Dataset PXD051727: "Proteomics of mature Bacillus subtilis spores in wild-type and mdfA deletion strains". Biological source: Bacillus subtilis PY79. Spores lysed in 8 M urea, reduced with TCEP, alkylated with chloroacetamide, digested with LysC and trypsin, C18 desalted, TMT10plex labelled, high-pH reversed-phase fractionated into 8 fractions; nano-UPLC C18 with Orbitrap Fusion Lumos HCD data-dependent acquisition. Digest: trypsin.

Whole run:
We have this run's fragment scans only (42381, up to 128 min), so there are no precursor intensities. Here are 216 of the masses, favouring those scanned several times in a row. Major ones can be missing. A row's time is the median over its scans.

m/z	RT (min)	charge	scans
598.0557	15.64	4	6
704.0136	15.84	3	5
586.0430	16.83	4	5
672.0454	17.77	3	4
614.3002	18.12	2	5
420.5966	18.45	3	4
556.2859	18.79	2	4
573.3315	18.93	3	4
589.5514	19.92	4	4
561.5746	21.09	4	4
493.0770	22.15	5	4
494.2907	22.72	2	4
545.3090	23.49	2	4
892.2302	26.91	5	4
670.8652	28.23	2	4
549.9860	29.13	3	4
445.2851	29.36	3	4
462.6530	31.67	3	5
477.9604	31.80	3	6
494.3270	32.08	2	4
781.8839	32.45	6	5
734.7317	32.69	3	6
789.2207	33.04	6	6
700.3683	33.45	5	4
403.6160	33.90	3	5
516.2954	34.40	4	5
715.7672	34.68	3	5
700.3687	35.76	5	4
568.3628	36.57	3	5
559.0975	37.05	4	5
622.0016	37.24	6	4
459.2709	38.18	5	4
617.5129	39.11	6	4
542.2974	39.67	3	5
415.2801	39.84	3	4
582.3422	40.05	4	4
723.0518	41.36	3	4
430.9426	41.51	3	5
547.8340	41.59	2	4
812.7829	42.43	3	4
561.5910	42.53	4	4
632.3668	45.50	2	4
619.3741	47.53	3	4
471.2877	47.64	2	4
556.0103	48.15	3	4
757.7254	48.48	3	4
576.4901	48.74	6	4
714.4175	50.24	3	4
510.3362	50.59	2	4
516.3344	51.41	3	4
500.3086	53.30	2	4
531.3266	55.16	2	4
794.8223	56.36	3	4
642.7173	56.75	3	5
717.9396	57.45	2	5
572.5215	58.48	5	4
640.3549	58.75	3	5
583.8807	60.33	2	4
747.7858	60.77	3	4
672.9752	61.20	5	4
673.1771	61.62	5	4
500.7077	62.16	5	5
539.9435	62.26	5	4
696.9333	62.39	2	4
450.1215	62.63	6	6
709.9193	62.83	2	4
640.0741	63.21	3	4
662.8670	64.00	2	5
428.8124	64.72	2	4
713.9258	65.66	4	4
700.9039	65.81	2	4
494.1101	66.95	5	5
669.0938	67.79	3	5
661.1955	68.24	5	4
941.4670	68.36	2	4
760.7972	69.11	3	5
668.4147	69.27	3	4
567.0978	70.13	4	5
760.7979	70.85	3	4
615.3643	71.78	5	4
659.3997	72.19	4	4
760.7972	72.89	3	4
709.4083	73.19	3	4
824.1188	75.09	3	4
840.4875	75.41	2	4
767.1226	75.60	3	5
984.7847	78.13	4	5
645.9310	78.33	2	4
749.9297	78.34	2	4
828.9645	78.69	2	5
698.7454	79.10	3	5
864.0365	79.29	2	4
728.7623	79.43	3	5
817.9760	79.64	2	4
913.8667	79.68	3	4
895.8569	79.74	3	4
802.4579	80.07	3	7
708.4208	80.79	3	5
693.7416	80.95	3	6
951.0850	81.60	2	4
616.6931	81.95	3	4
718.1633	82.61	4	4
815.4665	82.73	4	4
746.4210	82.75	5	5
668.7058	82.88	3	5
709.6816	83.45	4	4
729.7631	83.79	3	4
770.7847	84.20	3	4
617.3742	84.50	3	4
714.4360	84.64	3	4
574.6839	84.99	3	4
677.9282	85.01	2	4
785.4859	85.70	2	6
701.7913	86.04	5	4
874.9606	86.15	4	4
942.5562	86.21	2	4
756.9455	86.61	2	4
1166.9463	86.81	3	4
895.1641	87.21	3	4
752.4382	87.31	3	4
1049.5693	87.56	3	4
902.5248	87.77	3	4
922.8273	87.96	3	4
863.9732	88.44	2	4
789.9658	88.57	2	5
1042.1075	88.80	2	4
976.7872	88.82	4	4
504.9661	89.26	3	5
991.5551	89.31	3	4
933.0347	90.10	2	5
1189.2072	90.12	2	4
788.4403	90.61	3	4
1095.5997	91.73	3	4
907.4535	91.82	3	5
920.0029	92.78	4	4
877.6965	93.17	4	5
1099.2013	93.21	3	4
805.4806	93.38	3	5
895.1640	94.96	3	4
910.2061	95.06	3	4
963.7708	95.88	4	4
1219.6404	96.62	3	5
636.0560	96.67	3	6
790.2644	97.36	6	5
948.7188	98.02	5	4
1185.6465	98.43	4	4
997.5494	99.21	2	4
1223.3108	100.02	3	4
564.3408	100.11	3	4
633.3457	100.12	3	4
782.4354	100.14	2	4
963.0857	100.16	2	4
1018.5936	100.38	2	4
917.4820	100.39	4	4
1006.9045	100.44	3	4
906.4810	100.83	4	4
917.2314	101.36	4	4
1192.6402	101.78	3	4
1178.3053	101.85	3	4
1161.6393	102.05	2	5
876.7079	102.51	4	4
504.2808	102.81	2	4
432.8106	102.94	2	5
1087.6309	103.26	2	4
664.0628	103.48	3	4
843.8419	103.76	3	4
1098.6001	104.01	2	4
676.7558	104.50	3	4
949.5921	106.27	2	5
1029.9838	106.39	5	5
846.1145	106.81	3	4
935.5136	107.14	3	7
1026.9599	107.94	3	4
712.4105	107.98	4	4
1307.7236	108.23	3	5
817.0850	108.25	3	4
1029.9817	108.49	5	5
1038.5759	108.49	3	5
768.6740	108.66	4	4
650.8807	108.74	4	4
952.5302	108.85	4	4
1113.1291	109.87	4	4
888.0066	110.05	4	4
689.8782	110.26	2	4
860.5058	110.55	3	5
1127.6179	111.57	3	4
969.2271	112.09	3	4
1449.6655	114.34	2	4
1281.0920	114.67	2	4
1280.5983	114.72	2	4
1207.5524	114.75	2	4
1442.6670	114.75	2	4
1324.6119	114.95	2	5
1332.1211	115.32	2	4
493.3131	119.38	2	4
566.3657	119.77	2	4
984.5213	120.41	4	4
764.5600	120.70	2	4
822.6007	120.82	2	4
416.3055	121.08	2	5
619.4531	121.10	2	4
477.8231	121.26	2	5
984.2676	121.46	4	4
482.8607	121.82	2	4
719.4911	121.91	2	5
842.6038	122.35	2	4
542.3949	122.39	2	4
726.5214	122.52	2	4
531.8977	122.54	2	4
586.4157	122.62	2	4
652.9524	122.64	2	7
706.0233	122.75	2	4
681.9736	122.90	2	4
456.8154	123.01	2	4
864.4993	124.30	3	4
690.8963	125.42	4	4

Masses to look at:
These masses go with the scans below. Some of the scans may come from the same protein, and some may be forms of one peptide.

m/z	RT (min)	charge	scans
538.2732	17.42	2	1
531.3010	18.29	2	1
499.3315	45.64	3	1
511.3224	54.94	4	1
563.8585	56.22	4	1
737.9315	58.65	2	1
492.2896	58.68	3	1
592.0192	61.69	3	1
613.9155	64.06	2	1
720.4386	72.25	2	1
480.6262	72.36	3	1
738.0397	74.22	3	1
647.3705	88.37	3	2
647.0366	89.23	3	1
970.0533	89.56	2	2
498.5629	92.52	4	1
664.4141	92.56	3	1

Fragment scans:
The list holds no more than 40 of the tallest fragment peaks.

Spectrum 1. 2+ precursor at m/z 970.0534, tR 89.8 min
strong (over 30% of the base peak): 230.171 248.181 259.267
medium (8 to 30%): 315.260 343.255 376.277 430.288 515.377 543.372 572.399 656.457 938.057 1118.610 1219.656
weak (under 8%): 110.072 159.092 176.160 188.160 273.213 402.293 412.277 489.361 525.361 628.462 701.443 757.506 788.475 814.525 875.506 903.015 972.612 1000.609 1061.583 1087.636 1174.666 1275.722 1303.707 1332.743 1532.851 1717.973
Ranked matches:
1) (tmt)-ISLITGWSSEM(ox)LK(tmt) | 99%
Protein: Uncharacterized HTH-type transcriptional regulator YkuM (ykuM, O34827)
Annotation:
159.092  W immonium
230.171  whole tag
315.260  a1
343.255  b1
376.277  y1
402.293  a2
412.277  b2-H2O
430.288  b2
489.361  y2
515.377  a3
525.361  b3-H2O
543.372  b3
572.399  y3-CH4SO
628.462  a4
656.457  b4
701.443  y4-CH4SO
757.506  b5
788.475  y5-CH4SO
814.525  b6
875.506  y6-CH4SO
938.057  prec-CH4SO^2
972.612  a7
1000.609  b7
1061.583  y7-CH4SO
1087.636  b8
1118.610  y8-CH4SO
1174.666  b9
1219.656  y9-CH4SO
1275.722  a10
1303.707  b10
1332.743  y10-CH4SO
1532.851  y12-CH4SO

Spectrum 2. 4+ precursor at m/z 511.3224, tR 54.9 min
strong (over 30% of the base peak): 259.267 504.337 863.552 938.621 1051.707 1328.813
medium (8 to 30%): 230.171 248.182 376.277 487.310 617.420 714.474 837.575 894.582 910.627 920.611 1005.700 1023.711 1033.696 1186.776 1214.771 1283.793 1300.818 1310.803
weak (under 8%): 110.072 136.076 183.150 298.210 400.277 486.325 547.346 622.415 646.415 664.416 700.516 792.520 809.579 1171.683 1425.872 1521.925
Ranked matches:
1) (tmt)-LK(tmt)HTLYNPLQK(tmt) | 99%
Protein: N-acetylmuramyl-L-alanine amidase (amiE, O05213)
Annotation:
110.072  H immonium
136.076  Y immonium
230.171  whole tag
376.277  y1
486.325  y2-H2O
487.310  y2-NH3
504.337  y2
617.420  y3
700.516  b2
714.474  y4
809.579  a3
837.575  b3
910.627  a4
920.611  b4-H2O
938.621  b4
1023.711  a5
1033.696  b5-H2O
1051.707  b5
1186.776  a6
1214.771  b6
1300.818  a7
1310.803  b7-H2O
1328.813  b7
1425.872  b8
1521.925  b9-NH3

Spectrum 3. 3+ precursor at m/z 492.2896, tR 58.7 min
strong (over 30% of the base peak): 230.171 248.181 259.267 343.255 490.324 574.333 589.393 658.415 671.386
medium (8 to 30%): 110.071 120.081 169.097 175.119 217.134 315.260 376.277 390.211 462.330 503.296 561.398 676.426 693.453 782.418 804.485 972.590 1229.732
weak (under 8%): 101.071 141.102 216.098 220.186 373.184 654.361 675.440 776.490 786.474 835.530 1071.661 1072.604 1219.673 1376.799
Ranked matches:
1) (tmt)-LFVSQPALSQR | 99%
Protein: Uncharacterized HTH-type transcriptional regulator YkuM (ykuM, O34827)
Annotation:
101.071  Q immonium
120.081  F immonium
141.102  internal-PA-CO
169.097  internal-PA
175.119  y1
216.098  internal-SQ
230.171  whole tag
315.260  a1
343.255  b1
373.184  y3-NH3
390.211  y3
462.330  a2
490.324  b2
503.296  y4
561.398  a3
574.333  y5
589.393  b3
654.361  y6-NH3
658.415  b4-H2O
671.386  y6
676.426  b4
776.490  a5
782.418  y7-NH3
786.474  b5-H2O
804.485  b5

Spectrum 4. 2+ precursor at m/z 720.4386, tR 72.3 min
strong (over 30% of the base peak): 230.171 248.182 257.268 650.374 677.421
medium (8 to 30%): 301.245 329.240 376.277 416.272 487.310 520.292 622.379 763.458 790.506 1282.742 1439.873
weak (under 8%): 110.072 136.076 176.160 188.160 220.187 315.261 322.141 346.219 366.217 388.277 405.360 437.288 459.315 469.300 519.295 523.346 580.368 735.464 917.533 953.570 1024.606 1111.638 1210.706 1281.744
Ranked matches:
1) (tmt)-VSAYLPGFK(tmt) | 99%
Protein: N-acetylmuramyl-L-alanine amidase (amiE, O05213)
Annotation:
136.076  Y immonium
230.171  whole tag
301.245  a1
322.141  internal-SAY
329.240  b1
376.277  y1
388.277  a2
416.272  b2
459.315  a3
469.300  b3-H2O
487.310  b3
523.346  y2
580.368  y3
622.379  a4
650.374  b4
677.421  y4
735.464  a5
763.458  b5
790.506  y5
917.533  b7
953.570  y6
1024.606  y7
1111.638  y8
1439.873  prec

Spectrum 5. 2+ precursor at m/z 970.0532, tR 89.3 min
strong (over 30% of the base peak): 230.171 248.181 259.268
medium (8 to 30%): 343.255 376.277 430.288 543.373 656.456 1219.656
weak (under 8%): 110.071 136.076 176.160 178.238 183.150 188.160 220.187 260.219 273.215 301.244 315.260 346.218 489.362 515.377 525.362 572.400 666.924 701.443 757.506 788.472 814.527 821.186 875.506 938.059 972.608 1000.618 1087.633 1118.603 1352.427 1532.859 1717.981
The same precursor as scan 1. Shared peaks include that scan's b2, b3, b4, b5, b6, b8, y1 and y2.
Ranked matches:
1) (tmt)-ISLITGWSSEM(ox)LK(tmt) | 99%
Protein: Uncharacterized HTH-type transcriptional regulator YkuM (ykuM, O34827)
Annotation:
230.171  whole tag
315.260  a1
343.255  b1
376.277  y1
430.288  b2
489.362  y2
515.377  a3
525.362  b3-H2O
543.373  b3
572.400  y3-CH4SO
656.456  b4
701.443  y4-CH4SO
757.506  b5
788.472  y5-CH4SO
814.527  b6
875.506  y6-CH4SO
938.059  prec-CH4SO^2
1087.633  b8
1118.603  y8-CH4SO
1219.656  y9-CH4SO
1532.859  y12-CH4SO

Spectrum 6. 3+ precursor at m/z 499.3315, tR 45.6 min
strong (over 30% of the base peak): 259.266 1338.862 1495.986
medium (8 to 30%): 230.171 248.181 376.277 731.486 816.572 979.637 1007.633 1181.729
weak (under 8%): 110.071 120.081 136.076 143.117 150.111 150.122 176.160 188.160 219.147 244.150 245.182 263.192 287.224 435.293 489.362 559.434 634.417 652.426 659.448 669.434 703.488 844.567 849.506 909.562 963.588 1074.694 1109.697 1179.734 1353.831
Ranked matches:
1) (tmt)-K(tmt)GSLYLK(tmt) | 99%
Protein: Fructose-1,6-bisphosphatase class 3 (fbp, Q45597)
Annotation:
136.076  Y immonium
230.171  whole tag
245.182  y2^2
376.277  y1
489.362  y2
559.434  a1
634.417  y3-H2O
652.426  y3
703.488  a3
731.486  b3
816.572  a4
844.567  b4
909.562  y6
979.637  a5
1007.633  b5
1495.986  prec

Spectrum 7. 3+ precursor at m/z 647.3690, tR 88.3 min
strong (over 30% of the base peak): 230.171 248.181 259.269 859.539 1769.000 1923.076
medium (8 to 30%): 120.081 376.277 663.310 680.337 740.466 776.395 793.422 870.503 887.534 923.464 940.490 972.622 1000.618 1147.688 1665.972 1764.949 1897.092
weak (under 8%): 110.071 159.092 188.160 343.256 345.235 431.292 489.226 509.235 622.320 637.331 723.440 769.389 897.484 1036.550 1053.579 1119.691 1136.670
Ranked matches:
1) (tmt)-ISLITGWSSEM(ox)LK(tmt) isolated at M+1 | 25%
Protein: Uncharacterized HTH-type transcriptional regulator YkuM (ykuM, O34827), if the peptide is right
Annotation:
159.092  W immonium
230.171  whole tag
343.256  b1
376.277  y1
1000.618  b7

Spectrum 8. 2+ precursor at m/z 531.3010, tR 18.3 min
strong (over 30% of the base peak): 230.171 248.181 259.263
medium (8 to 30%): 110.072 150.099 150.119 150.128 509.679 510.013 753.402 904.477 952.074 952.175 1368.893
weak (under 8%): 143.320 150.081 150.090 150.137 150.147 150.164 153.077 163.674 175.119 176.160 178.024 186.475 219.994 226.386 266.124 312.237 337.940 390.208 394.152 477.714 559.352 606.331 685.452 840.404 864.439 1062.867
Ranked matches: none found

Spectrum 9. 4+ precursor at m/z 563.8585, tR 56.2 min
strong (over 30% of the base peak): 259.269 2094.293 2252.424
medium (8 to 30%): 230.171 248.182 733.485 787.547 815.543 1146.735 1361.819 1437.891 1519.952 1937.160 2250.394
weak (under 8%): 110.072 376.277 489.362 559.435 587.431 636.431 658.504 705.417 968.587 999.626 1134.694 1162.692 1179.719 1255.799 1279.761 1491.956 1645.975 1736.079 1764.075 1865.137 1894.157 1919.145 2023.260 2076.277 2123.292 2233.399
Ranked matches:
1) (tmt)-K(tmt)VEPSYK(tmt)PFLK(tmt) | 99%
Protein: UPF0298 protein YlbG (ylbG, O34658)
Annotation:
230.171  whole tag
376.277  y1
489.362  y2
559.435  a1
587.431  b1
636.431  y3
658.504  a2
705.417  internal-PSYK(tmt)
733.485  y4
787.547  a3
815.543  b3
999.626  b5
1134.694  a6
1162.692  b6
1437.891  y8
1491.956  a7
1519.952  b7
1736.079  a9
1764.075  b9
2252.424  prec

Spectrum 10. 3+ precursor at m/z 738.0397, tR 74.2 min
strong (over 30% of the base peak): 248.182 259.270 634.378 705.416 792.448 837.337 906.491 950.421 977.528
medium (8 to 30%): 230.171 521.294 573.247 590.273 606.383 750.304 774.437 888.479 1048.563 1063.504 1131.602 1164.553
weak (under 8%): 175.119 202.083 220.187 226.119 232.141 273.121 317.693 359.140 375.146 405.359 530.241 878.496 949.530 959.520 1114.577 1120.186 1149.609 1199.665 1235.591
Ranked matches:
1) (tmt)-SFGLASNAATLISC(cam)PTC(cam)GR | 99%
Protein: 4-hydroxy-3-methylbut-2-en-1-yl diphosphate synthase (flavodoxin) (ispG, P54482)
Annotation:
175.119  y1
202.083  internal-SN
230.171  whole tag
232.141  y2
273.121  internal-ASN
359.140  internal-C(cam)PT
375.146  y3-NH3
521.294  b3
573.247  y5-NH3
590.273  y5
606.383  a4
634.378  b4
705.416  b5
750.304  y6
774.437  b6-H2O
792.448  b6
837.337  y7
878.496  a7
888.479  b7-H2O
906.491  b7
949.530  a8
950.421  y8
959.520  b8-H2O
977.528  b8
1048.563  b9
1063.504  y9
1131.602  b10-H2O
1149.609  b10
1164.553  y10
1235.591  y11

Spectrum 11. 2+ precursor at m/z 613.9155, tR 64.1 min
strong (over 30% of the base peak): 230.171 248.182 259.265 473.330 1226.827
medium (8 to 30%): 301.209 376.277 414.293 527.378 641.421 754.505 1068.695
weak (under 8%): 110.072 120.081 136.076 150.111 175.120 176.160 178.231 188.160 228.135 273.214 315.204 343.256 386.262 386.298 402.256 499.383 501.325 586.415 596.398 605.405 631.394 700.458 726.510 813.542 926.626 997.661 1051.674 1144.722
Ranked matches:
1) (tmt)-AILNLPK(tmt) | 99%
Protein: Fructose-1,6-bisphosphatase class 3 (fbp, Q45597)
Annotation:
230.171  whole tag
273.214  a1
301.209  b1
376.277  y1
386.298  a2
414.293  b2
473.330  y2
499.383  a3
527.378  b3
586.415  y3
605.405  prec-NH3^2
641.421  b4
700.458  y4
726.510  a5
754.505  b5
813.542  y5
926.626  y6
1226.827  prec

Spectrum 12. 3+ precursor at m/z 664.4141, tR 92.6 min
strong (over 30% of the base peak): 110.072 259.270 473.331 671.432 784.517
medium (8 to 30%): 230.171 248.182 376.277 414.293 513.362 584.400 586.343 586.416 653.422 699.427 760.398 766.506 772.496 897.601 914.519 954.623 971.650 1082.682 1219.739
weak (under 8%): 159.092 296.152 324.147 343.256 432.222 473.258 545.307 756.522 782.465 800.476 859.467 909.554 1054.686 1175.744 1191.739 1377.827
Ranked matches:
1) (tmt)-LAVASIIGQHWLPK(tmt) | 99%
Protein: Uncharacterized HTH-type transcriptional regulator YkuM (ykuM, O34827)
Annotation:
110.072  H immonium
159.092  W immonium
230.171  whole tag
296.152  internal-HW-CO
324.147  internal-HW
343.256  b1
376.277  y1
414.293  b2
473.331  y2
513.362  b3
584.400  b4
586.416  y3
653.422  b5-H2O
671.432  b5
756.522  a6
766.506  b6-H2O
772.496  y4
784.517  b6
897.601  b7
909.554  y5
954.623  b8
1054.686  a9
1082.682  b9
1191.739  a10
1219.739  b10

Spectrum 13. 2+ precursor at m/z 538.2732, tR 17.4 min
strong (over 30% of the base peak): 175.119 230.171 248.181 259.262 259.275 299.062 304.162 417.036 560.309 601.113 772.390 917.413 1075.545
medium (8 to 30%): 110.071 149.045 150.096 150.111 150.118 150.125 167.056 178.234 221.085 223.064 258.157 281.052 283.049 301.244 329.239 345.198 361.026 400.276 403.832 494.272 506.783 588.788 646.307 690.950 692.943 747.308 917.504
Ranked matches:
1) (tmt)-VAC(cam)PDER | 99%
Protein: 4-hydroxy-3-methylbut-2-en-1-yl diphosphate synthase (flavodoxin) (ispG, P54482)
Annotation:
175.119  y1
230.171  whole tag
301.244  a1
304.162  y2
329.239  b1
400.276  b2
560.309  b3
747.308  y6
772.390  b5
1075.545  prec

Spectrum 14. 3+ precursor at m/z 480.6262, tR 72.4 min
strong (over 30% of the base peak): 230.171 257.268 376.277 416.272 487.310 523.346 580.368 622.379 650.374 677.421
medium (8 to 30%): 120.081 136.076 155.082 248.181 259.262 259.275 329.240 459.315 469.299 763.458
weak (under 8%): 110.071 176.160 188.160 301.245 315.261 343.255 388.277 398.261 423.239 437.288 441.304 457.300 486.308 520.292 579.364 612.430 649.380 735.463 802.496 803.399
Same neutral mass as scan 4, in a different charge state and at about the same time. The peaks in common include scan 4's b2, b3, b4, b5, y1, y2, y3 and y4.
Ranked matches:
1) (tmt)-VSAYLPGFK(tmt) | 99%
Protein: N-acetylmuramyl-L-alanine amidase (amiE, O05213)
Annotation:
120.081  F immonium
136.076  Y immonium
155.082  internal-PG
230.171  whole tag
301.245  a1
329.240  b1
376.277  y1
388.277  a2
398.261  b2-H2O
416.272  b2
459.315  a3
469.299  b3-H2O
487.310  b3
523.346  y2
580.368  y3
622.379  a4
650.374  b4
677.421  y4
735.463  a5
763.458  b5

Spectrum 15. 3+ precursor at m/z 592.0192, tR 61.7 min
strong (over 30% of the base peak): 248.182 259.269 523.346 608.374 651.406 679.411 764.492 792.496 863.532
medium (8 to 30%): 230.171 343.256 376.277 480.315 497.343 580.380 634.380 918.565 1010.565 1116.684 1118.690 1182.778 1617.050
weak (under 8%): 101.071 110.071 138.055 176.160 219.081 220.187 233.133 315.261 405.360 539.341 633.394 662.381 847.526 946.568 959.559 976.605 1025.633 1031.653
Ranked matches:
1) (tmt)-IHQAIAM(ox)IQFK(tmt) | 99%
Protein: Fructose-1,6-bisphosphatase class 3 (fbp, Q45597)
Annotation:
101.071  Q immonium
110.071  H immonium
219.081  internal-AM(ox)
230.171  whole tag
315.261  a1
343.256  b1
376.277  y1
480.315  b2
523.346  y2
580.380  a3
608.374  b3
633.394  y3-H2O
634.380  y3-NH3
651.406  y3
662.381  b4-NH3
679.411  b4
764.492  y4
792.496  b5
847.526  y5-CH4SO
863.532  b6
918.565  y6-CH4SO
946.568  b7-CH4SO
1010.565  b7
1031.653  y7-CH4SO

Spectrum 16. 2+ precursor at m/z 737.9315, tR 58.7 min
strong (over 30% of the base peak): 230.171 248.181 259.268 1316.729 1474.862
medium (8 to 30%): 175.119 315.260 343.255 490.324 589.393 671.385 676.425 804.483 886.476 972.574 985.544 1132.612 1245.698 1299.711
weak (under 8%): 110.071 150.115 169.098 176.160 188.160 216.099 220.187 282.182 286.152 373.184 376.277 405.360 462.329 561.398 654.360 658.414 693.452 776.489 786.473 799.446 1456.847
Same neutral mass as scan 3, at another charge and at about the same time. Shared peaks include that scan's b1, b2, b3, b4, b5, y1 and y6.
Ranked matches:
1) (tmt)-LFVSQPALSQR | 99%
Protein: Uncharacterized HTH-type transcriptional regulator YkuM (ykuM, O34827)
Annotation:
175.119  y1
230.171  whole tag
282.182  internal-PAL
286.152  y2-NH3
315.260  a1
343.255  b1
373.184  y3-NH3
462.329  a2
490.324  b2
561.398  a3
589.393  b3
654.360  y6-NH3
658.414  b4-H2O
671.385  y6
676.425  b4
776.489  a5
786.473  b5-H2O
799.446  y7
804.483  b5
886.476  y8
972.574  b7
985.544  y9
1132.612  y10
1474.862  prec

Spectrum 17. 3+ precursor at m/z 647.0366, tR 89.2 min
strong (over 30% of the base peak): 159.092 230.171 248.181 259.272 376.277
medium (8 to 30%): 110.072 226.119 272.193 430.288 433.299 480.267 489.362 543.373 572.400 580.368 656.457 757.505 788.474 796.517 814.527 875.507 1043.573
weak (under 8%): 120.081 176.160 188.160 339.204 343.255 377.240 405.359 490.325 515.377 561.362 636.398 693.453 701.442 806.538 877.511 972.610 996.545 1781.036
The same neutral mass as scan 5, in a different charge state and at about the same time. Shared peaks include that scan's b1, b2, b3, b4, b5, b6, y1 and y2.
Ranked matches:
1) (tmt)-ISLITGWSSEM(ox)LK(tmt) | 99%
Protein: Uncharacterized HTH-type transcriptional regulator YkuM (ykuM, O34827)
Annotation:
159.092  W immonium
230.171  whole tag
343.255  b1
376.277  y1
430.288  b2
489.362  y2
515.377  a3
543.373  b3
572.400  y3-CH4SO
636.398  y3
656.457  b4
701.442  y4-CH4SO
757.505  b5
788.474  y5-CH4SO
796.517  b6-H2O
814.527  b6
875.507  y6-CH4SO

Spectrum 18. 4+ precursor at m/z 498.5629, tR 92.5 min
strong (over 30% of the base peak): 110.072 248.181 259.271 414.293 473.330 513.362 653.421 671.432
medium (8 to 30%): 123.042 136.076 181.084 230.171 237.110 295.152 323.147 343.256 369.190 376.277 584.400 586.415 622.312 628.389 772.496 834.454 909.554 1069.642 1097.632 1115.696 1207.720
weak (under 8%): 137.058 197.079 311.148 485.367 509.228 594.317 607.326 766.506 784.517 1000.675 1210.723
Same neutral mass as scan 12, at another charge and at about the same time. Shared peaks include that scan's b4, b5, b6, y1, y2, y3, y4 and y5.
Ranked matches:
1) (tmt)-LAVASIIGQHWLPK(tmt) | 99%
Protein: Uncharacterized HTH-type transcriptional regulator YkuM (ykuM, O34827)
Annotation:
110.072  H immonium
230.171  whole tag
323.147  internal-GQH
343.256  b1
376.277  y1
414.293  b2
473.330  y2
485.367  a3
509.228  internal-GQHW
513.362  b3
584.400  b4
586.415  y3
653.421  b5-H2O
671.432  b5
766.506  b6-H2O
772.496  y4
784.517  b6
909.554  y5
1207.720  y8

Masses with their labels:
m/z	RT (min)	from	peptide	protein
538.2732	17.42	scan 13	(tmt)-VAC(cam)PDER	ispG
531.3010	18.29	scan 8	unknown	-
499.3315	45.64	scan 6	(tmt)-K(tmt)GSLYLK(tmt)	fbp
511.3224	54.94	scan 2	(tmt)-LK(tmt)HTLYNPLQK(tmt)	amiE
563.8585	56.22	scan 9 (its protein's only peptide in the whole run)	(tmt)-K(tmt)VEPSYK(tmt)PFLK(tmt)	ylbG (rests on one peptide)
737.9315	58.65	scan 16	(tmt)-LFVSQPALSQR	ykuM
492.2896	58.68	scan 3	(tmt)-LFVSQPALSQR	ykuM
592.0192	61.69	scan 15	(tmt)-IHQAIAM(ox)IQFK(tmt)	fbp
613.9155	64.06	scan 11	(tmt)-AILNLPK(tmt)	fbp
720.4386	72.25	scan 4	(tmt)-VSAYLPGFK(tmt)	amiE
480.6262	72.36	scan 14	(tmt)-VSAYLPGFK(tmt)	amiE
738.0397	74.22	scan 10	(tmt)-SFGLASNAATLISC(cam)PTC(cam)GR	ispG
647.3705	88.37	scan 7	(tmt)-ISLITGWSSEM(ox)LK(tmt) isolated at M+1 (only a guess)	ykuM, if the peptide is right
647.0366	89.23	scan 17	(tmt)-ISLITGWSSEM(ox)LK(tmt)	ykuM
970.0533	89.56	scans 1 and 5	(tmt)-ISLITGWSSEM(ox)LK(tmt)	ykuM
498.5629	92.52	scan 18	(tmt)-LAVASIIGQHWLPK(tmt)	ykuM
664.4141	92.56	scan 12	(tmt)-LAVASIIGQHWLPK(tmt)	ykuM

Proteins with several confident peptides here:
- Scans 1, 3, 5, 12, 16, 17 and 18: 3 peptides of Uncharacterized HTH-type transcriptional regulator YkuM (ykuM, O34827). These scans cover residues 25-35, 95-108 and 122-134 of its 293 residues. Scan 7 may belong here too.
- Scans 2, 4 and 14: 2 peptides of N-acetylmuramyl-L-alanine amidase (amiE, O05213). These scans cover residues 137-145 and 246-256 of its 441 residues.
- Scans 6, 11 and 15: 3 peptides of Fructose-1,6-bisphosphatase class 3 (fbp, Q45597). These scans cover residues 28-34, 301-311 and 397-403 of its 641 residues.
- Scans 10 and 13: 2 peptides of 4-hydroxy-3-methylbut-2-en-1-yl diphosphate synthase (flavodoxin) (ispG, P54482). These scans cover residues 61-67 and 257-275 of its 377 residues.